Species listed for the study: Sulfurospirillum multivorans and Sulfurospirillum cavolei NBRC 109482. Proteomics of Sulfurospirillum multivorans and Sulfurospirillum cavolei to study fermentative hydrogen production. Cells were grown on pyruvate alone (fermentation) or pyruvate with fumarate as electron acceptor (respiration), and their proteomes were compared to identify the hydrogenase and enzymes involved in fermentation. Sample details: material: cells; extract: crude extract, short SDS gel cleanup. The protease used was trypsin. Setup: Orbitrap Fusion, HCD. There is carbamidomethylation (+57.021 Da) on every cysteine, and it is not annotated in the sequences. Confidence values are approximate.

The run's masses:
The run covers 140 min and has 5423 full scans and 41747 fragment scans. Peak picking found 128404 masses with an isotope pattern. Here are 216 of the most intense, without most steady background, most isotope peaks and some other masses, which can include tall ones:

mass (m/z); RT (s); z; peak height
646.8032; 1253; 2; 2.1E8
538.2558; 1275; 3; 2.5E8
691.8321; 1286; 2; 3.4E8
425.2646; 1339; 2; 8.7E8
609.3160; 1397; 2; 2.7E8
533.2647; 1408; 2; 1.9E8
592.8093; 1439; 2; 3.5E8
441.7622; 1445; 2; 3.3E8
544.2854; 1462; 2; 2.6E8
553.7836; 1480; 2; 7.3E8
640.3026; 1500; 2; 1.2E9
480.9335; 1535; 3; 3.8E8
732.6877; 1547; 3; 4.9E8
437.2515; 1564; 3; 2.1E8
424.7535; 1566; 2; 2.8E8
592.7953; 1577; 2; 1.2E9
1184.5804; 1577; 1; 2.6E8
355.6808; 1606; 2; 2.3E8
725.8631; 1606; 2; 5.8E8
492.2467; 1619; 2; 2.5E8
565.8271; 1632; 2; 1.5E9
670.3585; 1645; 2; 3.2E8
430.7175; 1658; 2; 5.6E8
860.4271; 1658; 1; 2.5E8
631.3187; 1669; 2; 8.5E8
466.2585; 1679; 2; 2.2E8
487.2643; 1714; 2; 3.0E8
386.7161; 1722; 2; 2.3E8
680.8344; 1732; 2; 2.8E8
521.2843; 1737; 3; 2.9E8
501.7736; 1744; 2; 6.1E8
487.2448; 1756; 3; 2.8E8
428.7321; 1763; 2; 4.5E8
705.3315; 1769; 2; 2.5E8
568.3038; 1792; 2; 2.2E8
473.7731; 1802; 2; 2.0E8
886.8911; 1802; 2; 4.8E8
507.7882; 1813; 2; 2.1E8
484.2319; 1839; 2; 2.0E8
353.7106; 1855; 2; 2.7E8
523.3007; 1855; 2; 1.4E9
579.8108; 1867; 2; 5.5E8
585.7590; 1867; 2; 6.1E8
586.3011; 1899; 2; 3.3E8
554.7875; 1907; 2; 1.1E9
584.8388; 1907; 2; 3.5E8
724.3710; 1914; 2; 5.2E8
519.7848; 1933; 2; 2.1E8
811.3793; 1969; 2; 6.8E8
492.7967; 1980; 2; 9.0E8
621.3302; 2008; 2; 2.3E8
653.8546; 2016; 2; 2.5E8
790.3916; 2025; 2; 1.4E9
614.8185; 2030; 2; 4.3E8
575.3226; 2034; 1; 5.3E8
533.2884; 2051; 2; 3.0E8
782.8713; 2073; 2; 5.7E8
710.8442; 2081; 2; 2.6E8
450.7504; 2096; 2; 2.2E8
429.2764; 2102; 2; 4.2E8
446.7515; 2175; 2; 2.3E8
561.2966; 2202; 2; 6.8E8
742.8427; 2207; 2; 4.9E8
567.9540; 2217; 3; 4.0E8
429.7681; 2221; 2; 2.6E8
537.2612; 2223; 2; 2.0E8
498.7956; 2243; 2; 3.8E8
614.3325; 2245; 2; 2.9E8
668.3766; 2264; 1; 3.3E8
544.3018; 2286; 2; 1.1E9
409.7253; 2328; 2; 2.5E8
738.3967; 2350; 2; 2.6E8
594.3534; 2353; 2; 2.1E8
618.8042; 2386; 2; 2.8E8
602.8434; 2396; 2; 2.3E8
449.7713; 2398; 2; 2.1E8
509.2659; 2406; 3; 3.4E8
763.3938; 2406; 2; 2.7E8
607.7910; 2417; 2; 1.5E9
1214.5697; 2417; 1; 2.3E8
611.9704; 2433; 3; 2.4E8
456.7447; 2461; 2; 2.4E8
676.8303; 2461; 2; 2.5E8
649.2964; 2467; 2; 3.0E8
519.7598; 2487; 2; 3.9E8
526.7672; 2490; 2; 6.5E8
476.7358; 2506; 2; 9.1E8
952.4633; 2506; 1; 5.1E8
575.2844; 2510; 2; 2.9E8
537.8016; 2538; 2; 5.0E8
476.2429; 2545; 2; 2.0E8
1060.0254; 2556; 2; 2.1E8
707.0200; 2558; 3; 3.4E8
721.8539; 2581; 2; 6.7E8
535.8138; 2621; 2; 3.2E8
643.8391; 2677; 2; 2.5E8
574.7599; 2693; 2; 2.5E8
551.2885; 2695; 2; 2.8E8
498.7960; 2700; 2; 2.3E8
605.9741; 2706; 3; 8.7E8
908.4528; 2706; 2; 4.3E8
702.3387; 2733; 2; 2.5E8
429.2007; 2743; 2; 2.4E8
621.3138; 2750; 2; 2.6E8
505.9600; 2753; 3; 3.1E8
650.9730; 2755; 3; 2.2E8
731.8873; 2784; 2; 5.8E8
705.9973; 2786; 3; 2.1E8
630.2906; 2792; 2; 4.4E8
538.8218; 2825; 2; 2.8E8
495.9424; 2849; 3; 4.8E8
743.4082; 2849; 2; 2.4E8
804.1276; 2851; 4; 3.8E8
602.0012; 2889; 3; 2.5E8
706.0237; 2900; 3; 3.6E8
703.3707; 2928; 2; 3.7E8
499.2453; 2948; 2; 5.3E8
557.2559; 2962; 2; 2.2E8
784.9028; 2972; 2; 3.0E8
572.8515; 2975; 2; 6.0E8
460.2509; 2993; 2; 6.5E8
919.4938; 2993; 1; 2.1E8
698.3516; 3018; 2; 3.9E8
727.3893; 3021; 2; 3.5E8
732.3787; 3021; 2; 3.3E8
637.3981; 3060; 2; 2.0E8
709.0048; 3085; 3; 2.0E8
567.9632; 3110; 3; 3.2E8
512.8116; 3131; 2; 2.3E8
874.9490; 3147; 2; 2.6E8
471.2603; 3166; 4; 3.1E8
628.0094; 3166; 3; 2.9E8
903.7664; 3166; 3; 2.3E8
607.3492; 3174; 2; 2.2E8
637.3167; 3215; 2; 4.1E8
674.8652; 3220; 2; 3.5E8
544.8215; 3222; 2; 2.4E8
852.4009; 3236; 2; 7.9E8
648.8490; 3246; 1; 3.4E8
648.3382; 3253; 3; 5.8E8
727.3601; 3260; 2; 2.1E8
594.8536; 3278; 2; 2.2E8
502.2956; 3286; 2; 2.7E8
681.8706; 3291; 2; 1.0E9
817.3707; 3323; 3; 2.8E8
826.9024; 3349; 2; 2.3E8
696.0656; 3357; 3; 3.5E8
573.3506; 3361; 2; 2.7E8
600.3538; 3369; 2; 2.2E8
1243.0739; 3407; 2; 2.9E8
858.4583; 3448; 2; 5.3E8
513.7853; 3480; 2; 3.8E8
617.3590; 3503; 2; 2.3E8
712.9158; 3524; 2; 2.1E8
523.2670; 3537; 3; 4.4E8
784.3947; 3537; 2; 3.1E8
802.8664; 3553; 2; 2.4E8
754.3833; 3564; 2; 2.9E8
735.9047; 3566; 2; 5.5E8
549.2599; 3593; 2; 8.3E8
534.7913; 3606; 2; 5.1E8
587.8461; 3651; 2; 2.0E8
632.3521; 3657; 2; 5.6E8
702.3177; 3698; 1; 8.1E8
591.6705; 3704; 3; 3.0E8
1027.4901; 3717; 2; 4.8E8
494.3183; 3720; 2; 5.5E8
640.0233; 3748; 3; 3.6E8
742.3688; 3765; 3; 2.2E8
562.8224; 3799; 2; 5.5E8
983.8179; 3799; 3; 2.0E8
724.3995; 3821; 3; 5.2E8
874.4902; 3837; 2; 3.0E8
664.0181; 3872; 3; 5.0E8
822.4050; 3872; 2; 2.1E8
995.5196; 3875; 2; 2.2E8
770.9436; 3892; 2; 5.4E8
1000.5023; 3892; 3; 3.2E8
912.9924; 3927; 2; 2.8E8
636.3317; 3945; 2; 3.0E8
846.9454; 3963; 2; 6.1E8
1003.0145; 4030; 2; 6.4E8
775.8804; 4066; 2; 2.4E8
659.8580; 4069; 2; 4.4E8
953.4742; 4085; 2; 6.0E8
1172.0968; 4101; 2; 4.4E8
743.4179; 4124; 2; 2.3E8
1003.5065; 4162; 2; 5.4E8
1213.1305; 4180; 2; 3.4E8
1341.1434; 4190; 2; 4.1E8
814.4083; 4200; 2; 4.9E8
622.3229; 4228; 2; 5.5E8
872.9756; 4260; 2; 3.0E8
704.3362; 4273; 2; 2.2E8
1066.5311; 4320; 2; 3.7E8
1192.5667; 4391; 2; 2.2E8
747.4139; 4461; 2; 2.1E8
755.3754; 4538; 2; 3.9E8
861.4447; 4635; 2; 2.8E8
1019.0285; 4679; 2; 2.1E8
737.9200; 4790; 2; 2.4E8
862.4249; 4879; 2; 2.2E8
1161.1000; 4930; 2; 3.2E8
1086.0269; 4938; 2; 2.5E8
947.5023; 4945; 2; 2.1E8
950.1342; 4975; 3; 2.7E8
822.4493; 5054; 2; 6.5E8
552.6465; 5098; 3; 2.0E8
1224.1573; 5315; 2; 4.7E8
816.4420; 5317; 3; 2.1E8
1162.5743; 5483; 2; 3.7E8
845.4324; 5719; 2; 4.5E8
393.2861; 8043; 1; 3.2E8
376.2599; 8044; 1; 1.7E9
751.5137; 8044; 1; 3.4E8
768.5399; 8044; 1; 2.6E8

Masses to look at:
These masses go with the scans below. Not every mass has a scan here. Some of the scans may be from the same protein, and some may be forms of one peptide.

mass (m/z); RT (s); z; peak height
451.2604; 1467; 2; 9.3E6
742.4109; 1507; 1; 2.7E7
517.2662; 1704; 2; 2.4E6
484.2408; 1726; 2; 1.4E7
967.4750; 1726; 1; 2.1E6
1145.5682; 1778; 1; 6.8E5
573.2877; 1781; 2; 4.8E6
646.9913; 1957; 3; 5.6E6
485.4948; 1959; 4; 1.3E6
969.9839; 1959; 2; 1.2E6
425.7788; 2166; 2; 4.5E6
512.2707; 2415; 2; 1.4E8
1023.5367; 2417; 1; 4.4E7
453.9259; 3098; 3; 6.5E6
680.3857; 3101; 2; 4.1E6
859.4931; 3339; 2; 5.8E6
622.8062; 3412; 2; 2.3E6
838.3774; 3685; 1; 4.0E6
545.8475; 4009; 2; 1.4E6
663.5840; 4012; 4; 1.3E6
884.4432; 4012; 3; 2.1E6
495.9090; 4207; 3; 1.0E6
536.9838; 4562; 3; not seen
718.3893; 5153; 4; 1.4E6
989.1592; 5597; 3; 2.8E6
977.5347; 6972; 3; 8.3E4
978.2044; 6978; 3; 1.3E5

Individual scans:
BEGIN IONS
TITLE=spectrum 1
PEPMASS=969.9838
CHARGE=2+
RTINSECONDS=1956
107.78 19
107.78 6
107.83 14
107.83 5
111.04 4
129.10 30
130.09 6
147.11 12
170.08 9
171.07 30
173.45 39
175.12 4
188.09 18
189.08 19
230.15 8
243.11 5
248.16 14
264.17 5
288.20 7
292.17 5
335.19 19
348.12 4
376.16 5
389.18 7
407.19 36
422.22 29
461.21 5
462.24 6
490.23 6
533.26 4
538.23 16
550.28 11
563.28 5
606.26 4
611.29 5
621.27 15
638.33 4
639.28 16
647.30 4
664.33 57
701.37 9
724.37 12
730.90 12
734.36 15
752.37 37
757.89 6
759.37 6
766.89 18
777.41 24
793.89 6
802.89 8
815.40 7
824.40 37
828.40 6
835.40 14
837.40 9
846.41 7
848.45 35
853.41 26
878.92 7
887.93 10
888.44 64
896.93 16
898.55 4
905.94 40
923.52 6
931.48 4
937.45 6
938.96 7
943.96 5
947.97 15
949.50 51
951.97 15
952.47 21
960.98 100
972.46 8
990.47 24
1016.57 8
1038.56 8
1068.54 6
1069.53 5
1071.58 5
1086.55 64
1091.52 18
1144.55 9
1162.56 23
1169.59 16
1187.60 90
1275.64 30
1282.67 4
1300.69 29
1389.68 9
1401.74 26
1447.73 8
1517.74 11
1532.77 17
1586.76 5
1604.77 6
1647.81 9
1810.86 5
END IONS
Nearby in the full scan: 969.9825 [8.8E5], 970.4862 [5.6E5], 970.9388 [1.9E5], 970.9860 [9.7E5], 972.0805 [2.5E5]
Peak identities: 129.10 y1-H2O | 130.09 y1-NH3 | 147.11 y1 | 230.15 y2-H2O | 243.11 int. NQ | 248.16 y2 | 264.17 a2 | 292.17 b2 | 335.19 y3 | 348.12 int. DMT | 389.18 b3-H2O | 407.19 b3 | 422.22 y4 | 461.21 int. DMTI | 533.26 y5-NH3 | 538.23 b4 | 550.28 y5 | 611.29 a5 | 621.27 b5-H2O | 638.33 b11 2+ | 639.28 b5 | 647.30 y6-NH3 | 664.33 y6 | 701.37 y13 2+ | 724.37 a6 | 734.36 b6-H2O | 752.37 b6 | 757.89 y14-H2O 2+ | 759.37 b13 2+ | 766.89 y14 2+ | 777.41 y7 | 793.89 b14-H2O 2+ | 802.89 b14 2+ | 815.40 y15-H2O 2+ | 824.40 y15 2+ | 835.40 b7-H2O | 837.40 b15-H2O 2+ | 846.41 b15 2+ | 848.45 y8 | 853.41 b7 | 887.93 b16-H2O 2+ | 896.93 b16 2+ | 905.94 y16 2+ | 931.48 y9-H2O | 949.50 y9 | 960.98 prec-H2O 2+ | 972.46 b8-H2O | 990.47 b8 | 1068.54 y10-H2O | 1069.53 y10-NH3 | 1086.55 y10 | 1091.52 b9 | 1144.55 b10-H2O | 1162.56 b10 | 1169.59 y11-H2O | 1187.60 y11 | 1275.64 b11 | 1282.67 y12-H2O | 1300.69 y12 | 1389.68 b12 | 1401.74 y13 | 1517.74 b13 | 1532.77 y14 | 1586.76 b14-H2O | 1604.77 b14 | 1647.81 y15 | 1810.86 y16
Shortlist: {"KYDMTITHTAINQSSTK": 0.99}
Source protein: Chemotaxis phosphatase CheX-like domain-containing protein (SMUL_0672, A0AA86AK00)

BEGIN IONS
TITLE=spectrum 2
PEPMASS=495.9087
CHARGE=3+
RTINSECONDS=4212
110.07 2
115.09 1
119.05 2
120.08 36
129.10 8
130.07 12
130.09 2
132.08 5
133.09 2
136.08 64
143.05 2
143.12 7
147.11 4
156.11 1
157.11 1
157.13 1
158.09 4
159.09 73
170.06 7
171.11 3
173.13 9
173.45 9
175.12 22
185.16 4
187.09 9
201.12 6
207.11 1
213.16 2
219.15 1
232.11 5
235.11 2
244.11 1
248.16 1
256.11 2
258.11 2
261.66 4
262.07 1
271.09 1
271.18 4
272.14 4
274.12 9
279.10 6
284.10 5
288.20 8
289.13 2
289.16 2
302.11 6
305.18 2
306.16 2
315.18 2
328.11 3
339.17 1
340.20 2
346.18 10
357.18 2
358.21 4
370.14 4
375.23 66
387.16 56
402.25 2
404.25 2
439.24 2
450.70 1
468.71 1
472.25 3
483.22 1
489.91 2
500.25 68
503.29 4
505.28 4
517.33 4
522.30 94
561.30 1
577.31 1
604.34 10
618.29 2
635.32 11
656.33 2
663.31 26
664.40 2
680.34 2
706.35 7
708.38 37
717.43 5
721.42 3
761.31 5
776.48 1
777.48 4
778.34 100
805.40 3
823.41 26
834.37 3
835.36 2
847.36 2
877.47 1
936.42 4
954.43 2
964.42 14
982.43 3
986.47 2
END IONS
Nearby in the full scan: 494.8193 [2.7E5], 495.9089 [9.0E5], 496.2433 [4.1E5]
Peak identities: 120.08 imm(F) | 136.08 imm(Y) | 157.11 y1-H2O | 158.09 y1-NH3 | 159.09 imm(W) | 173.13 int. SI-CO | 175.12 y1 | 201.12 int. SI | 207.11 int. FS-CO | 235.11 int. FS | 261.66 y4 2+ | 271.18 y2-NH3 | 272.14 b2 | 274.12 int. DW-CO | 279.10 int. YD | 288.20 y2 | 302.11 int. DW | 346.18 y5-NH3 2+ | 358.21 y3-NH3 | 370.14 b3-NH3 | 375.23 y3 | 387.16 b3 | 472.25 a4 | 483.22 b4-NH3 | 489.91 prec-H2O 3+ | 500.25 b4 | 505.28 y4-NH3 | 522.30 y4 | 635.32 a5 | 663.31 b5 | 708.38 y5 | 761.31 b6-NH3 | 778.34 b6 | 805.40 y6-H2O | 823.41 y6 | 936.42 a7 | 964.42 b7 | 986.47 y7
Shortlist: {"RDDLYDWFSIR": 0.99}
Source protein: CRISPR-associated protein (SMUL_1141, A0AA86AMB6)

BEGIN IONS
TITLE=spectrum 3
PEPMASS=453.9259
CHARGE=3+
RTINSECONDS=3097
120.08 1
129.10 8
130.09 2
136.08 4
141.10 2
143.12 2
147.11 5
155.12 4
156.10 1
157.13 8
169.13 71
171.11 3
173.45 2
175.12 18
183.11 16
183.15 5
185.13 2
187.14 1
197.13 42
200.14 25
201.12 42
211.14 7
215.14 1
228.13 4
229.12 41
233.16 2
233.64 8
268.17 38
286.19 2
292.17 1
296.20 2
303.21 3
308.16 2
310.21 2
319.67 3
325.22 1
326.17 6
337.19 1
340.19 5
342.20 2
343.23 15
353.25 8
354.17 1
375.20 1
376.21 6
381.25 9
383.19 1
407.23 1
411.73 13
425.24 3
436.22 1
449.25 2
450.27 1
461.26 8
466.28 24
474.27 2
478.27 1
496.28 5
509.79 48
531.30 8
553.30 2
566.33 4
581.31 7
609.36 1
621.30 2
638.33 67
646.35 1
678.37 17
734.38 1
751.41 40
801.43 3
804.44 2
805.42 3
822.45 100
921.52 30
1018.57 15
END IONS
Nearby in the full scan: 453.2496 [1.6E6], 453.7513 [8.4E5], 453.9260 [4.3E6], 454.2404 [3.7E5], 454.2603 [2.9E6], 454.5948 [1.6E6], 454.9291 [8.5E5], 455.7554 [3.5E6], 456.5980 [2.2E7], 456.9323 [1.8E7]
Peak identities: 136.08 imm(Y) | 143.12 int. VA-CO | 157.13 int. AI-CO | 169.13 int. PV-CO | 171.11 int. VA | 175.12 y1 | 183.15 int. LP-CO | 185.13 int. AI | 197.13 int. PV | 201.12 a2 | 211.14 int. LP | 229.12 b2 | 233.64 y3 2+ | 268.17 int. PVA | 286.19 y2-NH3 | 292.17 int. YK | 303.21 y2 | 310.21 int. LPV | 319.67 y5 2+ | 326.17 int. DLP | 340.19 y9 3+ | 342.20 b3 | 376.21 y6 2+ | 381.25 int. LPVA | 411.73 y7 2+ | 425.24 int. DLPV | 449.25 y3-NH3 | 461.26 y8 2+ | 466.28 y3 | 509.79 y9 2+ | 553.30 int. PVAIGD | 566.33 y10 2+ | 581.31 y4 | 609.36 b6 | 621.30 y5-NH3 | 638.33 y5 | 734.38 y6-NH3 | 751.41 y6 | 804.44 y7-H2O | 805.42 y7-NH3 | 822.45 y7 | 921.52 y8 | 1018.57 y9
Shortlist: {"IDLPVAIGDYKR": 0.99}
Source protein: Chemotaxis phosphatase CheX-like domain-containing protein (SMUL_0672, A0AA86AK00)
Likely also present: NLFGMPVK, 2+, precursor 453.25. Ions: 147.11 y1 | 228.13 b2 | 343.23 y3 | 375.20 b3 | 474.27 y4 | 531.30 y5 | 678.37 y6

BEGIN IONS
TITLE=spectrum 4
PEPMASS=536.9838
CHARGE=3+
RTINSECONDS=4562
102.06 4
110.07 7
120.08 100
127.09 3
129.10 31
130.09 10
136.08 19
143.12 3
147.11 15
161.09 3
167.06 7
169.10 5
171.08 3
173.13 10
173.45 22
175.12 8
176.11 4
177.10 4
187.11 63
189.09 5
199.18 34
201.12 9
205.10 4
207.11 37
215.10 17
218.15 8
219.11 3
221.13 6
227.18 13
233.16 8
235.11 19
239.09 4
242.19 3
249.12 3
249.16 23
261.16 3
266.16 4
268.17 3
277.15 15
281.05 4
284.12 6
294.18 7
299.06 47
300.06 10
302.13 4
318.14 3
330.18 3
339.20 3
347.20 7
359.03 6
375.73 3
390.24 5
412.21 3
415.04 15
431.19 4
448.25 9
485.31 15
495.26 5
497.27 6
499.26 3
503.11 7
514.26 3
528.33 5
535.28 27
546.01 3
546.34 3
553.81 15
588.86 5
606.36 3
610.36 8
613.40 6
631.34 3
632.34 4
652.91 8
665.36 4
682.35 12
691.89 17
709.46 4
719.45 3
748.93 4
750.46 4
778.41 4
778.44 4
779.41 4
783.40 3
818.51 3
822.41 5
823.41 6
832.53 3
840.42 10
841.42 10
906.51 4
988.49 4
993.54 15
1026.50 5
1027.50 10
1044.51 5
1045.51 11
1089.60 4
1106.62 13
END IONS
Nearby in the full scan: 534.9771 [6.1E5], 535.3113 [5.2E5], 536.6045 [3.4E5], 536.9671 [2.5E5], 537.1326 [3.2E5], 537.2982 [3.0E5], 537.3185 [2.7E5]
Peak identities: 102.06 imm(E) | 120.08 imm(F) | 129.10 y1-H2O | 130.09 y1-NH3 | 136.08 imm(Y) | 147.11 y1 | 199.18 a2 | 227.18 b2 | 277.15 y2-NH3 | 294.18 y2 | 390.24 b3 | 485.31 b4-H2O | 497.27 y8 2+ | 528.33 b9-NH3 2+ | 553.81 y9 2+ | 610.36 y10 2+ | 665.36 y5 | 691.89 y11 2+ | 778.44 y6 | 906.51 y7 | 993.54 y8 | 1089.60 y9-NH3 | 1106.62 y9
Shortlist: {"LLYILSQLKNEFK": 0.99}
Source protein: CRISPR-associated protein (SMUL_1141, A0AA86AMB6)
Likely also present: DVSFIGFGTFSTATR, 3+, precursor 535.94. Ions: 175.12 y1 | 215.10 b2 | 302.13 b3 | 347.20 y3 | 448.25 y4 | 535.28 y5 | 682.35 y6 | 783.40 y7 | 840.42 y8 | 1044.51 y10

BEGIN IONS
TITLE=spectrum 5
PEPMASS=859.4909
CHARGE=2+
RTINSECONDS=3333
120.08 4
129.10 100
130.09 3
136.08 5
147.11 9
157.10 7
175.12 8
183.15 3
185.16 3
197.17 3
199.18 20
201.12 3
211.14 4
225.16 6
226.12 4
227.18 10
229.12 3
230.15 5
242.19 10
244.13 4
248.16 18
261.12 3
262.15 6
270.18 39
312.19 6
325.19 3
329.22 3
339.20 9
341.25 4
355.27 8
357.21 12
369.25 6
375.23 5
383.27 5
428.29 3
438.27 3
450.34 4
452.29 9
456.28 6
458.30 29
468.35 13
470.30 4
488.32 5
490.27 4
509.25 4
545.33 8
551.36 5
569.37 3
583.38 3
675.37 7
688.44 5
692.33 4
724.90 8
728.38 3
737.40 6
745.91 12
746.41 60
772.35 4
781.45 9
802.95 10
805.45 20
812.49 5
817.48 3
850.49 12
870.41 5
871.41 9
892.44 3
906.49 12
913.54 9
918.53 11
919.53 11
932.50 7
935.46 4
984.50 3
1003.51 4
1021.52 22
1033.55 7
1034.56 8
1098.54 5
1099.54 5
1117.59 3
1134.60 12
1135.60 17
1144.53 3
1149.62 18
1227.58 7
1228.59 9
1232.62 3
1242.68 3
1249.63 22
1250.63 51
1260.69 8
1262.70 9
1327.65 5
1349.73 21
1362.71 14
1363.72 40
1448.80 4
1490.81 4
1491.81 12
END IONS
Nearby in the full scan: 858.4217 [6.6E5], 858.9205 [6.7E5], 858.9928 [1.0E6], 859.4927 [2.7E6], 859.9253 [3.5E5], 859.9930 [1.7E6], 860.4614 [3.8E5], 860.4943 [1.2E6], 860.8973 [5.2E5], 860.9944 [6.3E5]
Peak identities: 129.10 a2 | 130.09 y1-NH3 | 136.08 imm(Y) | 147.11 y1 | 157.10 b2 | 183.15 int. PL-CO | 201.12 int. SL | 211.14 int. PL | 230.15 y2-H2O | 242.19 a3 | 244.13 int. KD | 248.16 y2 | 261.12 int. PY | 270.18 b3 | 312.19 int. PLT | 329.22 int. SLK | 341.25 a4 | 357.21 int. LKD | 369.25 b4 | 428.29 a5 | 438.27 b5-H2O | 456.28 b5 | 458.30 y4 | 545.33 y5 | 551.36 b6-H2O | 569.37 b6 | 675.37 y12 2+ | 724.90 y13 2+ | 781.45 y14 2+ | 805.45 y7 | 812.49 b8 | 850.49 prec-H2O 2+ | 906.49 y8 | 913.54 b9 | 1003.51 y9-H2O | 1021.52 y9 | 1149.62 y10 | 1242.68 b12-H2O | 1260.69 b12 | 1262.70 y11 | 1349.73 y12 | 1448.80 y13
Shortlist: {"GVLVSLKDTPYSPLTK": 0.99}
Source protein: Chemotaxis phosphatase CheX-like domain-containing protein (SMUL_0672, A0AA86AK00)
Likely also present: IIKIDTDTESIIISR, 2+, precursor 858.99. Ions: 175.12 y1 | 227.18 b2 | 262.15 y2 | 355.27 b3 | 375.23 y3 | 468.35 b4 | 488.32 y4 | 583.38 b5 | 688.44 y6 | 817.48 y7 | 918.53 y8 | 1033.55 y9 | 1134.60 y10 | 1249.63 y11 | 1362.71 y12 | 1490.81 y13

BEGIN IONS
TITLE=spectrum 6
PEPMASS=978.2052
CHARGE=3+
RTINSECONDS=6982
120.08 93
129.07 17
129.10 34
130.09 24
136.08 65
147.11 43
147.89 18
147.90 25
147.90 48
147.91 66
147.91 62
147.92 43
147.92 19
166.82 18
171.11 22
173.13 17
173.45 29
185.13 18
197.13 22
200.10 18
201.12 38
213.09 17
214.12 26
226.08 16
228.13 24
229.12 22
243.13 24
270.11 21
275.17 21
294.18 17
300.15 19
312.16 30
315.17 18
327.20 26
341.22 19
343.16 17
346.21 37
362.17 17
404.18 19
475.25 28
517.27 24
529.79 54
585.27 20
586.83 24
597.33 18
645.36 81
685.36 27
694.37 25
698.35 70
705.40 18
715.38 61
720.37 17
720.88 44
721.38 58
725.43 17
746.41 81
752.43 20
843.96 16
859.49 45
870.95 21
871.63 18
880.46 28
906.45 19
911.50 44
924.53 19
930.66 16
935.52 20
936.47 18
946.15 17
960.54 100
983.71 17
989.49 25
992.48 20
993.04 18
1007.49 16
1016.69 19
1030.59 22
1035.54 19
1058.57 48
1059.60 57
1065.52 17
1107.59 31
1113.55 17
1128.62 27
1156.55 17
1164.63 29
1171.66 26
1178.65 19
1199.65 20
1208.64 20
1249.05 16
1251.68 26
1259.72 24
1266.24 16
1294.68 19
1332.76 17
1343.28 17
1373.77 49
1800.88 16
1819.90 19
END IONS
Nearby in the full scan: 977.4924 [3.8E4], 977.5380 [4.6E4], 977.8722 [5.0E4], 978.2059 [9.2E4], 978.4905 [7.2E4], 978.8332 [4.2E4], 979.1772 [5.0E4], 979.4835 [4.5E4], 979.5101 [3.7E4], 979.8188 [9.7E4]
Peak identities: 120.08 imm(F) | 129.10 y1-H2O | 130.09 y1-NH3 | 147.11 y1 | 275.17 y2 | 300.15 int. GLE | 315.17 int. NSL | 341.22 b3 | 346.21 y3 | 475.25 y4 | 585.27 b5-NH3 | 645.36 y6 | 698.35 b6-NH3 | 715.38 b6 | 746.41 y7 | 859.49 y8 | 911.50 b8 | 960.54 y9 | 1058.57 b9 | 1059.60 y10 | 1171.66 b10 | 1259.72 y12 | 1373.77 y13
Shortlist: {"QLVM[+15.9949]NLPVFIDTAVNSLVTITGLEAQK isolated at M+2": 0.99}
Source protein: Chemotaxis phosphatase CheX-like domain-containing protein (SMUL_0672, A0AA86AK00)

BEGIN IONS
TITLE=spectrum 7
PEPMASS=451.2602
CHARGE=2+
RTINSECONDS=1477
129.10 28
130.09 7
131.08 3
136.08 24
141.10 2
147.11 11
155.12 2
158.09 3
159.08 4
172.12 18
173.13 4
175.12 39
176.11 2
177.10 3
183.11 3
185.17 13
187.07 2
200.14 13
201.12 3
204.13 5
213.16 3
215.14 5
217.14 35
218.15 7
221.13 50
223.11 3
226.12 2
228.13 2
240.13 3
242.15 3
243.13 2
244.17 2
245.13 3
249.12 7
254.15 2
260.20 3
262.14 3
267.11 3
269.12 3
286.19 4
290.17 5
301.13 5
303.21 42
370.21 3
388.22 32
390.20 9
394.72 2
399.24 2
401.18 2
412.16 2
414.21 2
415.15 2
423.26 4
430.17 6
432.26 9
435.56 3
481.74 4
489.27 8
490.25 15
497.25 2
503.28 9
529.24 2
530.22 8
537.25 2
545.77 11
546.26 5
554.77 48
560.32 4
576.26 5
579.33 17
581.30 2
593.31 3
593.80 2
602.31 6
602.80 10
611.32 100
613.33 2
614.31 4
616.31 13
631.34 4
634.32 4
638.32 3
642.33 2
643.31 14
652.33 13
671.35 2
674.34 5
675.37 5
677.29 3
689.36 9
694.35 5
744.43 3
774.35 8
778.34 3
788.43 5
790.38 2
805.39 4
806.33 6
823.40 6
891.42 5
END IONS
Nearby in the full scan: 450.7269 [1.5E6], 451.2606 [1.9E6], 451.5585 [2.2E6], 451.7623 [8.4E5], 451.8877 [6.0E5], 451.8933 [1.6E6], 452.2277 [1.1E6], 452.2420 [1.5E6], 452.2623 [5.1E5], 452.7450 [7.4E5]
Peak identities: 129.10 y1-H2O | 130.09 y1-NH3 | 136.08 imm(Y) | 147.11 y1 | 185.17 a2 | 213.16 b2 | 240.13 b4 2+ | 260.20 y2 | 394.72 y6 2+ | 423.26 y3 | 560.32 y4 | 642.33 b5 | 671.35 y5-H2O | 689.36 y5 | 788.43 y6
Shortlist: {"LVEHYLK": 0.90}
Source protein: CRISPR-associated protein (SMUL_1141, A0AA86AMB6)
Likely also present: MLEREDFEKR, 3+, precursor 451.56. Ions: 175.12 y1 | 245.13 b2 | 303.21 y2 | 432.26 y3 | 579.33 y4 | 694.35 y5 | 774.35 b6 | 823.40 y6

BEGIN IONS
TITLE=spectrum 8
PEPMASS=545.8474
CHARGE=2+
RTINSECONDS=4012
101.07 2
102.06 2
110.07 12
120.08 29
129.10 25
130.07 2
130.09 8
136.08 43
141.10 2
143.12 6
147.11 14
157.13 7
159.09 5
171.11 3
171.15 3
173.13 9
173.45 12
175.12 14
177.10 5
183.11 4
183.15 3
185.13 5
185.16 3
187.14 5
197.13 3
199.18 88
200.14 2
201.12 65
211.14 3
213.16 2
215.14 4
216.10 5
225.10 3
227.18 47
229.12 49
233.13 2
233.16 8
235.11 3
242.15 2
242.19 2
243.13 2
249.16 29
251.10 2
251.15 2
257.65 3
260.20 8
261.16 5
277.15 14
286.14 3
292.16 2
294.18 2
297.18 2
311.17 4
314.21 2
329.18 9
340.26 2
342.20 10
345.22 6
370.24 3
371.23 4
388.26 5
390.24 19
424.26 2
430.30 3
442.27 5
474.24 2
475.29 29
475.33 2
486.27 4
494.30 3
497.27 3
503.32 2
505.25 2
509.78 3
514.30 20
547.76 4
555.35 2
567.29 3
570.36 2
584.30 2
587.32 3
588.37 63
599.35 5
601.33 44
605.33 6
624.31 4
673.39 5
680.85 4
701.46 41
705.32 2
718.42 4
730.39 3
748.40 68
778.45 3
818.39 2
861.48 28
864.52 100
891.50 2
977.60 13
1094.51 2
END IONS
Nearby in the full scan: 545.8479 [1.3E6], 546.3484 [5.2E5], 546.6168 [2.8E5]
Compared with scan 4, this peptide measures about 518.25 Da lighter. The peaks in common include that scan's b2, b3 and y1. Shifted by that mass: scan 4's y6 to 260.20 (y2 here), y7 to 388.26 (y3 here), y8 to 475.29 (y4 here), y9 to 588.37 (y5 here).
Peak identities: 101.07 imm(Q) | 129.10 y1-H2O | 130.09 y1-NH3 | 136.08 imm(Y) | 147.11 y1 | 173.13 int. LS-CO | 183.11 int. LS-H2O | 199.18 a2 | 201.12 int. LS | 216.10 int. SQ | 227.18 b2 | 242.15 int. QL | 242.19 y2-H2O | 249.16 int. LY-CO | 260.20 y2 | 277.15 int. LY | 311.17 int. LSQ-H2O | 314.21 int. ILS | 329.18 int. LSQ | 370.24 y3-H2O | 371.23 y3-NH3 | 388.26 y3 | 390.24 b3 | 442.27 int. ILSQ | 475.29 y4 | 475.33 a4 | 503.32 b4 | 570.36 y5-H2O | 588.37 y5 | 701.46 y6 | 864.52 y7 | 977.60 y8
Shortlist: {"LLYILSQLK": 0.99}
Source protein: CRISPR-associated protein (SMUL_1141, A0AA86AMB6)

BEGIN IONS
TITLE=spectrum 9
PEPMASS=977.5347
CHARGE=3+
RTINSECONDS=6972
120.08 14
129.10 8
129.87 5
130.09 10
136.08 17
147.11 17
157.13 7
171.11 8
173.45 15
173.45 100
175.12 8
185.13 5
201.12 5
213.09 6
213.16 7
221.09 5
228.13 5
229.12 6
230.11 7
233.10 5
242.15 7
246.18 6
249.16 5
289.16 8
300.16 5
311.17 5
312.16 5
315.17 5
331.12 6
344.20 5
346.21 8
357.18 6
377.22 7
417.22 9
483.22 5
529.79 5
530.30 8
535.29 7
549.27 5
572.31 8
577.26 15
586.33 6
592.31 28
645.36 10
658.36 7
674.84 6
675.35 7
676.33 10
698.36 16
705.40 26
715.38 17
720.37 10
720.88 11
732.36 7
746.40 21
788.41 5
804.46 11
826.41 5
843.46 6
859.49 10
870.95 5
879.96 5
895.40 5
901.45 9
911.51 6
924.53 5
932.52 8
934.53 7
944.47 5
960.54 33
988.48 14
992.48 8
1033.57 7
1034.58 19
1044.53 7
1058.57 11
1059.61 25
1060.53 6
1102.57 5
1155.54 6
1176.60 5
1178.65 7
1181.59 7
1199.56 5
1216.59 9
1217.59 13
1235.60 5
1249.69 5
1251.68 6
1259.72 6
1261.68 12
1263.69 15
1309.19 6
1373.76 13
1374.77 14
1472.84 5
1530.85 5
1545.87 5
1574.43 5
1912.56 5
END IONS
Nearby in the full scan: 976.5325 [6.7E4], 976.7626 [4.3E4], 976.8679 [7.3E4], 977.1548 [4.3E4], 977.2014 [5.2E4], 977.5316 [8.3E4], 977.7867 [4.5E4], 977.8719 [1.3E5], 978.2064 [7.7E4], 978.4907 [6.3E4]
Peak identities: 120.08 imm(F) | 129.10 y1-H2O | 130.09 y1-NH3 | 147.11 y1 | 242.15 b2 | 300.16 int. GLE | 315.17 int. NSL | 344.20 int. PVF | 346.21 y3 | 530.30 y10 2+ | 572.31 int. PVFID | 645.36 y6 | 698.36 b6-NH3 | 715.38 b6 | 746.40 y7 | 859.49 y8 | 911.51 b8 | 960.54 y9 | 1058.57 b9 | 1059.61 y10 | 1259.72 y12 | 1373.76 y13 | 1374.77 y13 isotope | 1472.84 y14
Shortlist: {"QLVM[+15.9949]NLPVFIDTAVNSLVTITGLEAQK": 0.98}
Source protein: Chemotaxis phosphatase CheX-like domain-containing protein (SMUL_0672, A0AA86AK00)

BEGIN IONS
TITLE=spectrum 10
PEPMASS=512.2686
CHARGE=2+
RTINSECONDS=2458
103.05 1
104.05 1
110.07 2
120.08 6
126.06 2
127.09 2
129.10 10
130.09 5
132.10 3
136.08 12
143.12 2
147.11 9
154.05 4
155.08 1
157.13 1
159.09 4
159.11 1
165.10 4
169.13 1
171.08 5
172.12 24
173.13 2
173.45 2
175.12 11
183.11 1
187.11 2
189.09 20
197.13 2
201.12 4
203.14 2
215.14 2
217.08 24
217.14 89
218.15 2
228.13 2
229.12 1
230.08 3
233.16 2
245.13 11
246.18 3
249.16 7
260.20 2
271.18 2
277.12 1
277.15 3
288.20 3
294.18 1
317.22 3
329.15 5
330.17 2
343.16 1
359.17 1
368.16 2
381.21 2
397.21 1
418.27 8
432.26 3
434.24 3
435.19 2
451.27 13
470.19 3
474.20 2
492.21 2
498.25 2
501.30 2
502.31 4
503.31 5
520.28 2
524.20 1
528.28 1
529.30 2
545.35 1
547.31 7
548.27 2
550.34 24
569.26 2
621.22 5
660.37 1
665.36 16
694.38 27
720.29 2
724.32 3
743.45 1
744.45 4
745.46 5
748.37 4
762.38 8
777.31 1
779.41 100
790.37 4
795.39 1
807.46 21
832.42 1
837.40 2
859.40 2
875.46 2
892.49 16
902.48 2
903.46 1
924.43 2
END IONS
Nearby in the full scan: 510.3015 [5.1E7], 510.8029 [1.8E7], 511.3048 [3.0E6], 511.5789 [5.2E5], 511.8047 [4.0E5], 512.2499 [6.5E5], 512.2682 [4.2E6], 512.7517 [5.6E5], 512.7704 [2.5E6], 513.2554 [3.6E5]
Peak identities: 104.05 imm(M) | 136.08 imm(Y) | 175.12 y1 | 217.14 a2 | 228.13 int. IN | 230.08 int. ND | 245.13 b2 | 249.16 int. YL-CO | 271.18 y2-NH3 | 277.15 int. YL | 288.20 y2 | 329.15 int. NDV | 343.16 int. IND | 359.17 b3 | 434.24 y3-NH3 | 451.27 y3 | 474.20 b4 | 492.21 int. NDVY | 550.34 y4 | 665.36 y5 | 762.38 y6-NH3 | 779.41 y6 | 875.46 y7-NH3 | 892.49 y7
Shortlist: {"MINDVYLR": 0.99}
Source protein: CRISPR-associated protein (SMUL_1141, A0AA86AMB6)

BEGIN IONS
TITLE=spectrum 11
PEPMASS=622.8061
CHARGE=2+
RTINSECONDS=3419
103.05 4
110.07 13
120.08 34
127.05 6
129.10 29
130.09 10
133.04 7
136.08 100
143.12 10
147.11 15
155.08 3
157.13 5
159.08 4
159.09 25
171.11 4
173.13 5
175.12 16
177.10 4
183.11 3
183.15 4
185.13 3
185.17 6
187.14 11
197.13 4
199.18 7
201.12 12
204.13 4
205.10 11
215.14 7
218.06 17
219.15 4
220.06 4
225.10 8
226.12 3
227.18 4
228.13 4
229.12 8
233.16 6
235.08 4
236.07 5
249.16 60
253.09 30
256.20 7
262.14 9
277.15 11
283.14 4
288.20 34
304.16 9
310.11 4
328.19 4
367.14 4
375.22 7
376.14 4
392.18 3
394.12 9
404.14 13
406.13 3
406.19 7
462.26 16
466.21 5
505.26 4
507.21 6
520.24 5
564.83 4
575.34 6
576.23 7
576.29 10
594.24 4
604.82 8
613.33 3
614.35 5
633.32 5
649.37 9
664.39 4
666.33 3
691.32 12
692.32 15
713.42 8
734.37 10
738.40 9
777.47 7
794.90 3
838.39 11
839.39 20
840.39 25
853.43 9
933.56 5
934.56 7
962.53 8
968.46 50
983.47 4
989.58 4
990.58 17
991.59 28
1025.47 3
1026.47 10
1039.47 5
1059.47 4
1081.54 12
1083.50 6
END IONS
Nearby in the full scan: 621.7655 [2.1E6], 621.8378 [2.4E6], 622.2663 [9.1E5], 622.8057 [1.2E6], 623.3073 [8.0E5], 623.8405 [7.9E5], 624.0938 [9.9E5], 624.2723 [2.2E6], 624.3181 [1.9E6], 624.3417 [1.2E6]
Peak identities: 129.10 y1-H2O | 130.09 y1-NH3 | 136.08 imm(Y) | 147.11 y1 | 249.16 a2 | 262.14 y2 | 277.15 b2 | 375.22 y3 | 392.18 b3 | 394.12 int. DDY | 462.26 y4 | 507.21 b4 | 575.34 y5 | 738.40 y6 | 853.43 y7 | 968.46 y8 | 983.47 b8 | 1081.54 y9
Shortlist: {"YLDDYLSIDK": 0.99}
Source protein: CRISPR-associated protein (SMUL_1141, A0AA86AMB6)

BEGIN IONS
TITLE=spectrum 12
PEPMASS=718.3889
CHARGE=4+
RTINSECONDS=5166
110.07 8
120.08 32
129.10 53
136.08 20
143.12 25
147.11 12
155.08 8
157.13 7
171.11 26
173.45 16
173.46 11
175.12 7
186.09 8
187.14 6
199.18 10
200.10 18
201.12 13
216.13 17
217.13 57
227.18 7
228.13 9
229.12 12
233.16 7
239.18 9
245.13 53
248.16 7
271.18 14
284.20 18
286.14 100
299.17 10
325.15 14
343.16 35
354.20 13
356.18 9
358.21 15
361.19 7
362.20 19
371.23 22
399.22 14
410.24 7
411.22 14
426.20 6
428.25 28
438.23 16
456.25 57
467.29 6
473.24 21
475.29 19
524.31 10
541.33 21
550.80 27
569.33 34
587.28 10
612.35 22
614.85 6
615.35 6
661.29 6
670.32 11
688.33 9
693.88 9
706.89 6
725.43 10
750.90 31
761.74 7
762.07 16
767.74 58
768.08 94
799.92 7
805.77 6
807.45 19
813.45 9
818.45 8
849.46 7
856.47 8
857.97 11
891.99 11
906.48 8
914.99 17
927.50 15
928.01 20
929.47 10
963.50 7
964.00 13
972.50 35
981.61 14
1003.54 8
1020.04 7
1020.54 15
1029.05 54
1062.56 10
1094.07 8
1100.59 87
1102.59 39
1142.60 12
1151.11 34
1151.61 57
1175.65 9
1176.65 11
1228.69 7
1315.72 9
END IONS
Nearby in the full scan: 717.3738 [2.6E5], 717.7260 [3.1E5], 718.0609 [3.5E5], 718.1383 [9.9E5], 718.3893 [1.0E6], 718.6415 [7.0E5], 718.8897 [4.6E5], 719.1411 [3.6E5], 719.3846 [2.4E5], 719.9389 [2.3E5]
Peak identities: 110.07 imm(H) | 120.08 imm(F) | 129.10 y1-H2O | 143.12 a2 | 147.11 y1 | 171.11 b2 | 186.09 int. NA | 201.12 int. DL-CO | 216.13 int. SK | 217.13 int. PF-CO | 228.13 int. LN | 229.12 int. DL | 245.13 int. PF | 248.16 y2 | 284.20 int. LGL | 286.14 b3 | 299.17 int. LNA | 343.16 int. LDN | 358.21 int. LPF | 362.20 y3 | 371.23 a4 | 399.22 b4 | 428.25 a5 | 438.23 b5-H2O | 456.25 b5 | 473.24 int. PFLD | 475.29 y4 | 541.33 a6 | 550.80 y9 2+ | 569.33 b6 | 587.28 int. PFLDN | 612.35 y5 | 614.85 y10 2+ | 615.35 y10 2+ isotope | 688.33 int. PFLDNT | 693.88 y12 2+ | 725.43 y6 | 750.90 y13 2+ | 767.74 y20 3+ | 768.08 y20 3+ isotope | 807.45 y14 2+ | 813.45 b8 | 849.46 y15-NH3 2+ | 856.47 y7 | 857.97 y15 2+ | 906.48 y16-NH3 2+ | 914.99 y16 2+ | 963.50 y17-H2O 2+ | 964.00 y17-NH3 2+ | 972.50 y17 2+ | 1003.54 y8 | 1020.04 y18-H2O 2+ | 1020.54 y18-NH3 2+ | 1029.05 y18 2+ | 1094.07 y19-NH3 2+ | 1100.59 y9 | 1102.59 y19 2+ | 1142.60 y20-NH3 2+ | 1151.11 y20 2+ | 1151.61 y20 2+ isotope | 1228.69 y10 | 1315.72 y11
Shortlist: {"IGDLGLPFLDNTLNASKPFMLHLNTK isolated at M+1": 0.99}
Source protein: CRISPR-associated protein (SMUL_1141, A0AA86AMB6)

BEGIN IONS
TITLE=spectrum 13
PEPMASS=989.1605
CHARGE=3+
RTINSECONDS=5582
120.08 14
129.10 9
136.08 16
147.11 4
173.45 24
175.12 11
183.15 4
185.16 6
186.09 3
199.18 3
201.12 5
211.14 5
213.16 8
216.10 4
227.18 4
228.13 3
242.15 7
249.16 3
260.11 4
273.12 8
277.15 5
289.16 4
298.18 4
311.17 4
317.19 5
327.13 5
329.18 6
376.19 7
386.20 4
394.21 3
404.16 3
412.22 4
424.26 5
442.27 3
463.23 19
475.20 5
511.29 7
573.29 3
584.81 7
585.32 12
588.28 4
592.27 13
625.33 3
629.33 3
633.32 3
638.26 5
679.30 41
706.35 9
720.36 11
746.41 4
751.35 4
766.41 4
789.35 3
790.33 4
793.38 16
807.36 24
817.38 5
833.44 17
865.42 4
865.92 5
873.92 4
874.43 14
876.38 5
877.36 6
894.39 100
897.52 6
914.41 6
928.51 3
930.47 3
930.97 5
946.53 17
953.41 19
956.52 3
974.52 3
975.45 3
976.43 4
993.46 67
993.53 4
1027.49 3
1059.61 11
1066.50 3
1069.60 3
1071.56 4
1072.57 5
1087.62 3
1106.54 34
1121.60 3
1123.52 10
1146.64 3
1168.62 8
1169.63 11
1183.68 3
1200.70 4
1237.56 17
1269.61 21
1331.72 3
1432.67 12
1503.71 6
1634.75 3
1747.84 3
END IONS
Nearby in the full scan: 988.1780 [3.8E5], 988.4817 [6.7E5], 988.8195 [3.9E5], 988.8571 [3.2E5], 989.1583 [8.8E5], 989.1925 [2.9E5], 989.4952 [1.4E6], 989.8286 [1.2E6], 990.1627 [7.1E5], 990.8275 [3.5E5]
Peak identities: 120.08 imm(F) | 136.08 imm(Y) | 175.12 y1 | 185.16 int. LV-CO | 186.09 int. GQ | 199.18 int. LL-CO | 201.12 b2 | 213.16 int. LV | 216.10 int. SQ | 227.18 int. LL | 249.16 int. YL-CO | 260.11 int. QM | 273.12 int. SGQ | 277.15 int. YL | 289.16 y2 | 327.13 int. YY | 376.19 y3 | 386.20 int. LSGQ | 404.16 int. SGQM | 463.23 y4 | 573.29 b5 | 592.27 y5 | 679.30 y6 | 720.36 b6 | 789.35 y7-H2O | 790.33 y7-NH3 | 807.36 y7 | 833.44 b7 | 876.38 y8-H2O | 877.36 y8-NH3 | 894.39 y8 | 928.51 b8-H2O | 930.47 b16 2+ | 930.97 b16 2+ isotope | 946.53 b8 | 975.45 y9-H2O | 976.43 y9-NH3 | 993.46 y9 | 1059.61 b9 | 1106.54 y10 | 1146.64 b10 | 1269.61 y11 | 1331.72 b12 | 1432.67 y12 | 1503.71 y13 | 1634.75 y14
Shortlist: {"LSKEDFLLLSGQMAYYLVSQSESSNR": 0.99}
Source protein: CRISPR-associated protein (SMUL_1141, A0AA86AMB6)

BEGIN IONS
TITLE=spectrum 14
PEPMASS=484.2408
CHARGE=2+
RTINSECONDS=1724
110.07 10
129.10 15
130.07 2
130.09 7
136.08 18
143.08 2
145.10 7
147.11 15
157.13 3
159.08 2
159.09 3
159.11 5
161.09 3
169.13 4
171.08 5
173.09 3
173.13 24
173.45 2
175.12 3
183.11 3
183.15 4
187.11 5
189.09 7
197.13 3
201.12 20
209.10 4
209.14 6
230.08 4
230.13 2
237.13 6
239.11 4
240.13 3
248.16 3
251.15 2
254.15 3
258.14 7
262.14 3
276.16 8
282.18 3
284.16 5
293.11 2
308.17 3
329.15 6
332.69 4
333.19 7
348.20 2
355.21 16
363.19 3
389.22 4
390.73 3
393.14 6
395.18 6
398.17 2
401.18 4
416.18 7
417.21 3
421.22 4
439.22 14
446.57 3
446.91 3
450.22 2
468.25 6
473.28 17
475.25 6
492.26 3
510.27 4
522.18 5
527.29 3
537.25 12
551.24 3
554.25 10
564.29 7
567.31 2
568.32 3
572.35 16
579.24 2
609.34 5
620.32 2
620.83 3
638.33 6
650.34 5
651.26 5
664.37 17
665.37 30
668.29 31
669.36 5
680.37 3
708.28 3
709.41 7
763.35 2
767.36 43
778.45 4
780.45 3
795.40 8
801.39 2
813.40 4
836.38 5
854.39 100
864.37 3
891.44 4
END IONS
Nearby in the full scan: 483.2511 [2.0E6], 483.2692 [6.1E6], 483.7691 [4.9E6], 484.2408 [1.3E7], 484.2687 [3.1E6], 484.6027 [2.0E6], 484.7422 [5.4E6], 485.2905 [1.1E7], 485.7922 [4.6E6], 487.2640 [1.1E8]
Peak identities: 129.10 y1-H2O | 130.09 y1-NH3 | 136.08 imm(Y) | 147.11 y1 | 159.11 int. SV-CO | 173.13 a2 | 183.11 b2-H2O | 187.11 int. SV | 201.12 b2 | 230.08 int. ND | 258.14 y2-H2O | 276.16 y2 | 282.18 b3-H2O | 293.11 int. YE | 329.15 int. VND | 393.14 int. NDY | 416.18 int. SVND | 439.22 y3 | 522.18 int. NDYE | 554.25 y4 | 651.26 y5-NH3 | 668.29 y5 | 767.36 y6 | 836.38 y7-H2O | 854.39 y7
Shortlist: {"ISVNDYEK": 0.99}
Source protein: CRISPR-associated protein (SMUL_1141, A0AA86AMB6)

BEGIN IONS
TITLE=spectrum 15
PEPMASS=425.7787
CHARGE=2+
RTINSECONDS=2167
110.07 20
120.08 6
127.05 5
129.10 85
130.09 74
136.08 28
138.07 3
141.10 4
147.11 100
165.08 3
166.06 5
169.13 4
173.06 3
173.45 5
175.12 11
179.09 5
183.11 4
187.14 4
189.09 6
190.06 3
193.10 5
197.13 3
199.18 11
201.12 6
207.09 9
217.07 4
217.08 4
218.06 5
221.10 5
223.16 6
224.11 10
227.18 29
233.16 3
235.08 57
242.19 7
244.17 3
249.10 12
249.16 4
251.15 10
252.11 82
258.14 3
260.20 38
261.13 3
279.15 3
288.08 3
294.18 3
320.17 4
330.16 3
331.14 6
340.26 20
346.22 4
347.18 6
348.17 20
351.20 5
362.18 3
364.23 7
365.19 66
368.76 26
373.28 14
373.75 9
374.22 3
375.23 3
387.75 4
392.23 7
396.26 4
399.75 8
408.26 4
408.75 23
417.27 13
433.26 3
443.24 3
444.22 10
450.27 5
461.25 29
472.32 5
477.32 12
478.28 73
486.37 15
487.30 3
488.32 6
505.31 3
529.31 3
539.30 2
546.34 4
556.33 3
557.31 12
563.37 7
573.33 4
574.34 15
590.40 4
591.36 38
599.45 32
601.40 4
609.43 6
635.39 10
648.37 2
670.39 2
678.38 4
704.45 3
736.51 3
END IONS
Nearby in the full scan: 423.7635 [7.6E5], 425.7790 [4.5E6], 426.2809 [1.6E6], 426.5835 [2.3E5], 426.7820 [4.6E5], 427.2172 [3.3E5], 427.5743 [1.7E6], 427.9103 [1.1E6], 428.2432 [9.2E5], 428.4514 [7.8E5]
Peak identities: 110.07 imm(H) | 129.10 y1-H2O | 130.09 y1-NH3 | 147.11 y1 | 199.18 int. LL-CO | 223.16 int. HL-CO | 224.11 a2 | 227.18 int. LL | 235.08 b2-NH3 | 242.19 y2-H2O | 251.15 int. HL | 252.11 b2 | 260.20 y2 | 340.26 int. LLL | 347.18 b3-H2O | 348.17 b3-NH3 | 364.23 int. HLL | 365.19 b3 | 368.76 y6 2+ | 373.28 y3 | 417.27 prec-NH3 2+ | 461.25 b4-NH3 | 477.32 int. HLLL | 478.28 b4 | 486.37 y4 | 563.37 a5 | 574.34 b5-NH3 | 591.36 b5 | 599.45 y5 | 704.45 b6 | 736.51 y6
Shortlist: {"NHLLLLK": 0.99}
Source protein: CRISPR-associated protein (SMUL_1141, A0AA86AMB6)

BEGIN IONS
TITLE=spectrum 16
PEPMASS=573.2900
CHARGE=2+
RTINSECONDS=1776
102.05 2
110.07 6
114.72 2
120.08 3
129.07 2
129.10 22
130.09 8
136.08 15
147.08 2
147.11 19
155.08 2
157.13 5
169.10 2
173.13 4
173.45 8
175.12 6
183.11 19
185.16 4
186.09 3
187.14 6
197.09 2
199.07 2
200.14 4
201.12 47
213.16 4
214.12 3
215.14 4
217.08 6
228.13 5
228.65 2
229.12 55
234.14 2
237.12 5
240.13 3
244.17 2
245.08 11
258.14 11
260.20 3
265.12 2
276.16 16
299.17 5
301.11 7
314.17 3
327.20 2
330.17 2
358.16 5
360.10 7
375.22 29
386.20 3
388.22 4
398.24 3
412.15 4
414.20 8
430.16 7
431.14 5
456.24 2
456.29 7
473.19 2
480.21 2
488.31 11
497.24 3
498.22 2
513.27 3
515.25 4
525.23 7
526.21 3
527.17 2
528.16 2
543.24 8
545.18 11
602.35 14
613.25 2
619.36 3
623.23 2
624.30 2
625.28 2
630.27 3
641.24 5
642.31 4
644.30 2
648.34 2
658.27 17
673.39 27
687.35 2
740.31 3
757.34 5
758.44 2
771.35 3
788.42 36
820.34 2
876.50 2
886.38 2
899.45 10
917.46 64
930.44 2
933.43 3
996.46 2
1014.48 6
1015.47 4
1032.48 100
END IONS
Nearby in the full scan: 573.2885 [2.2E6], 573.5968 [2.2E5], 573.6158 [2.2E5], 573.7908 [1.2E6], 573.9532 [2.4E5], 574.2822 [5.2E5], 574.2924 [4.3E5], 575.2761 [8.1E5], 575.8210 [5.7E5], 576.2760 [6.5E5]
Peak identities: 102.05 imm(E) | 129.10 y1-H2O | 130.09 y1-NH3 | 147.11 y1 | 185.16 int. IV-CO | 186.09 int. AN | 200.14 int. NI-CO | 201.12 a2 | 213.16 int. IV | 217.08 int. DE-CO | 228.13 int. NI | 229.12 b2 | 245.08 int. DE | 258.14 y2-H2O | 276.16 y2 | 299.17 int. ANI | 301.11 int. DAN | 327.20 int. NIV | 330.17 a3 | 358.16 b3 | 360.10 int. DED | 375.22 y3 | 398.24 int. ANIV | 414.20 int. DANI | 430.16 int. EDAN | 431.14 int. DEDA | 456.24 int. NIVE | 473.19 b4 | 488.31 y4 | 526.21 b5-H2O | 602.35 y5 | 630.27 a6 | 641.24 b6-NH3 | 658.27 b6 | 673.39 y6 | 771.35 b7 | 788.42 y7 | 899.45 y8-H2O | 917.46 y8 | 1014.48 y9-H2O | 1015.47 y9-NH3 | 1032.48 y9
Shortlist: {"IDEDANIVEK": 0.99}
Source protein: CRISPR-associated protein (SMUL_1141, A0AA86AMB6)

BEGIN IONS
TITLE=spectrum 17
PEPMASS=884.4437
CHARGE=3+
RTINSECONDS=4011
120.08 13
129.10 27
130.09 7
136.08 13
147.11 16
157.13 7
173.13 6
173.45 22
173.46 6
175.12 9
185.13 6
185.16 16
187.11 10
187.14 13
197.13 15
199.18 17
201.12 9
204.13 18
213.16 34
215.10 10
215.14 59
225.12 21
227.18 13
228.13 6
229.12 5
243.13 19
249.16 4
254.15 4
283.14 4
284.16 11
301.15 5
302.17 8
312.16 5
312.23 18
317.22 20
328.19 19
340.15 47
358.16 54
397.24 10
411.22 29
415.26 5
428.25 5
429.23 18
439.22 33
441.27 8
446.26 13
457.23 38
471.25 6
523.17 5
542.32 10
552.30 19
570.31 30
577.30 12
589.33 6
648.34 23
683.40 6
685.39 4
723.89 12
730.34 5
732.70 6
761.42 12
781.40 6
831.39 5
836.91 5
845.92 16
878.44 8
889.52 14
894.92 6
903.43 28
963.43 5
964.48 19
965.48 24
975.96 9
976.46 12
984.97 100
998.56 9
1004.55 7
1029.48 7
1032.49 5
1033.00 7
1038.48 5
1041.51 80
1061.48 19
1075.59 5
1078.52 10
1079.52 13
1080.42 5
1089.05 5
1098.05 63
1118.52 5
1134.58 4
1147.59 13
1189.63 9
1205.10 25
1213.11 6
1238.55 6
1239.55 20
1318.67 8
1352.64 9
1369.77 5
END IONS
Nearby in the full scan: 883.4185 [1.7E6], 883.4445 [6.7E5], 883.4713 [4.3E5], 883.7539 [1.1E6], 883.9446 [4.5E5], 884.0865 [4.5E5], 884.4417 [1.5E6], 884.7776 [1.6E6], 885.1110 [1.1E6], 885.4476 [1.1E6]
Peak identities: 129.10 y1-H2O | 130.09 y1-NH3 | 136.08 imm(Y) | 147.11 y1 | 157.13 int. IA-CO | 185.13 int. IA | 185.16 int. VL-CO | 187.11 y2-NH3 | 199.18 int. LI-CO | 201.12 int. LD-CO | 204.13 y2 | 213.16 int. VL | 215.10 int. DV | 215.14 a2 | 225.12 b2-H2O | 227.18 int. LI | 229.12 int. LD | 243.13 b2 | 317.22 y3 | 328.19 int. LDV | 340.15 b3-H2O | 358.16 b3 | 428.25 y4-H2O | 429.23 y4-NH3 | 439.22 b4-H2O | 441.27 int. LDVL | 446.26 y4 | 457.23 b4 | 523.17 int. YDED | 542.32 a5 | 552.30 b5-H2O | 570.31 b5 | 577.30 y5 | 648.34 y6 | 683.40 b6 | 723.89 y13 2+ | 761.42 y7 | 781.40 y14 2+ | 836.91 y15-H2O 2+ | 845.92 y15 2+ | 878.44 prec-H2O 3+ | 889.52 y8 | 894.92 y16-NH3 2+ | 903.43 y16 2+ | 975.96 y17-H2O 2+ | 976.46 y17-NH3 2+ | 984.97 y17 2+ | 1004.55 y9 | 1032.49 y18-H2O 2+ | 1033.00 y18-NH3 2+ | 1041.51 y18 2+ | 1075.59 y10 | 1089.05 y19-H2O 2+ | 1098.05 y19 2+ | 1147.59 y20 2+ | 1189.63 y11 | 1205.10 y21 2+ | 1318.67 y12
Shortlist: {"ELDVLIYDEDKENADKIAMELGK": 0.99}
Source protein: Chemotaxis phosphatase CheX-like domain-containing protein (SMUL_0672, A0AA86AK00)

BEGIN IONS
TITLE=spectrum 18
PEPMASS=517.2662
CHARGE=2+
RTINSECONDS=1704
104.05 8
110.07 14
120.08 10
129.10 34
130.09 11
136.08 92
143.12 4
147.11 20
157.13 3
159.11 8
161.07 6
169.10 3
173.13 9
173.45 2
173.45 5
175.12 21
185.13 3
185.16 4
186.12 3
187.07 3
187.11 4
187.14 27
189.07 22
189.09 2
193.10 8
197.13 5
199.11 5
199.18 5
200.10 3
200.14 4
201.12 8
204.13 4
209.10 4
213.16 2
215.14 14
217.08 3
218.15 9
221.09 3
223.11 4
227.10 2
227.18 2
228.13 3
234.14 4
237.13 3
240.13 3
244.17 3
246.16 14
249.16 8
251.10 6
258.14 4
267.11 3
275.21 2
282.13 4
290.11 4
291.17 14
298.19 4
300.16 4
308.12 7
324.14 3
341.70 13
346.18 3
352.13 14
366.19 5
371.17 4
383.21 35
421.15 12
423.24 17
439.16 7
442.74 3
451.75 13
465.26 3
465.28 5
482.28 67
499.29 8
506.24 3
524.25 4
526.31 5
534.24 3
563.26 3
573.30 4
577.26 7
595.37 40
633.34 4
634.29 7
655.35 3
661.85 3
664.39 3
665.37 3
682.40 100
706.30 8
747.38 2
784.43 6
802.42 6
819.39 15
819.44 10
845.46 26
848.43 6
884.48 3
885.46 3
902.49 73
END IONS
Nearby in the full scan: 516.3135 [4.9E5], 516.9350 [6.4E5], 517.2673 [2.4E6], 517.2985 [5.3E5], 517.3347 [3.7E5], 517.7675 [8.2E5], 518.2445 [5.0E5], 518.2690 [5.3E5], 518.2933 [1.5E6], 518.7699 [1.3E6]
Peak identities: 104.05 imm(M) | 110.07 imm(H) | 136.08 imm(Y) | 161.07 a2 | 173.13 int. SI-CO | 175.12 y1 | 185.16 int. IV-CO | 189.07 b2 | 193.10 int. GY-CO | 201.12 int. SI | 209.10 int. HA | 213.16 int. IV | 221.09 int. GY | 223.11 int. YS-CO | 237.13 int. VH | 246.16 y2 | 251.10 int. YS | 290.11 int. GYS-H2O | 298.19 y5 2+ | 308.12 int. GYS | 324.14 a3 | 341.70 y6 2+ | 352.13 b3 | 366.19 y3-NH3 | 383.21 y3 | 421.15 b4-H2O | 423.24 y7 2+ | 439.16 b4 | 442.74 y8-H2O 2+ | 451.75 y8 2+ | 465.26 y4-NH3 | 482.28 y4 | 534.24 b5-H2O | 595.37 y5 | 664.39 y6-H2O | 665.37 y6-NH3 | 682.40 y6 | 845.46 y7 | 884.48 y8-H2O | 885.46 y8-NH3 | 902.49 y8
Shortlist: {"MGYSIVHAR": 0.99}
Source protein: Chemotaxis phosphatase CheX-like domain-containing protein (SMUL_0672, A0AA86AK00)

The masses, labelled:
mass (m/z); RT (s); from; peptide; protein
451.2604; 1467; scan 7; LVEHYLK; CRISPR-associated protein (A0AA86AMB6)
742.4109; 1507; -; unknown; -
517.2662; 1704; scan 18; MGYSIVHAR; Chemotaxis phosphatase CheX-like domain-containing protein (A0AA86AK00)
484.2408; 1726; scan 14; ISVNDYEK; CRISPR-associated protein (A0AA86AMB6)
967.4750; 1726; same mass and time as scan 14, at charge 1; ISVNDYEK; CRISPR-associated protein (A0AA86AMB6)
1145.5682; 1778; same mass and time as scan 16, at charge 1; IDEDANIVEK; CRISPR-associated protein (A0AA86AMB6)
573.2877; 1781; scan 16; IDEDANIVEK; CRISPR-associated protein (A0AA86AMB6)
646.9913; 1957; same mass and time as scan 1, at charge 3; KYDMTITHTAINQSSTK; Chemotaxis phosphatase CheX-like domain-containing protein (A0AA86AK00)
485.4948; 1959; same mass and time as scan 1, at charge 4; KYDMTITHTAINQSSTK; Chemotaxis phosphatase CheX-like domain-containing protein (A0AA86AK00)
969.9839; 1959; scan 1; KYDMTITHTAINQSSTK; Chemotaxis phosphatase CheX-like domain-containing protein (A0AA86AK00)
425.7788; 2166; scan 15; NHLLLLK; CRISPR-associated protein (A0AA86AMB6)
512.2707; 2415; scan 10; MINDVYLR; CRISPR-associated protein (A0AA86AMB6)
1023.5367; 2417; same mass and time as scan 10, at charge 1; MINDVYLR; CRISPR-associated protein (A0AA86AMB6)
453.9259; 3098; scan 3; IDLPVAIGDYKR; Chemotaxis phosphatase CheX-like domain-containing protein (A0AA86AK00)
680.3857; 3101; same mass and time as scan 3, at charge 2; IDLPVAIGDYKR; Chemotaxis phosphatase CheX-like domain-containing protein (A0AA86AK00)
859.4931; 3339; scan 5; GVLVSLKDTPYSPLTK; Chemotaxis phosphatase CheX-like domain-containing protein (A0AA86AK00)
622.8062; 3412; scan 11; YLDDYLSIDK; CRISPR-associated protein (A0AA86AMB6)
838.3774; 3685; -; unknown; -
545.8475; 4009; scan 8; LLYILSQLK; CRISPR-associated protein (A0AA86AMB6)
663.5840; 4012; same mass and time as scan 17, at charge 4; ELDVLIYDEDKENADKIAMELGK; Chemotaxis phosphatase CheX-like domain-containing protein (A0AA86AK00)
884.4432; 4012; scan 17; ELDVLIYDEDKENADKIAMELGK; Chemotaxis phosphatase CheX-like domain-containing protein (A0AA86AK00)
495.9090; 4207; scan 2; RDDLYDWFSIR; CRISPR-associated protein (A0AA86AMB6)
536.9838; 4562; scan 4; LLYILSQLKNEFK; CRISPR-associated protein (A0AA86AMB6)
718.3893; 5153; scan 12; IGDLGLPFLDNTLNASKPFMLHLNTK isolated at M+1; CRISPR-associated protein (A0AA86AMB6)
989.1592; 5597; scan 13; LSKEDFLLLSGQMAYYLVSQSESSNR; CRISPR-associated protein (A0AA86AMB6)
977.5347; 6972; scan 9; QLVM[+15.9949]NLPVFIDTAVNSLVTITGLEAQK; Chemotaxis phosphatase CheX-like domain-containing protein (A0AA86AK00)
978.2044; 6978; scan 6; QLVM[+15.9949]NLPVFIDTAVNSLVTITGLEAQK isolated at M+2; Chemotaxis phosphatase CheX-like domain-containing protein (A0AA86AK00)

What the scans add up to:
- Scans 1, 3, 5, 6, 9, 17 and 18: 6 peptides of Chemotaxis phosphatase CheX-like domain-containing protein (SMUL_0672, A0AA86AK00). These scans cover residues 9-24, 43-54, 90-121, 134-150 and 162-188 of its 315 residues.
- Scans 2, 4, 7, 8, 10, 11, 12, 13, 14, 15 and 16: 11 peptides of CRISPR-associated protein (SMUL_1141, A0AA86AMB6). These scans cover residues 1-8, 37-46, 55-65, 201-213, 255-280, 297-306, 361-367, 497-530 and 534-540 of its 608 residues.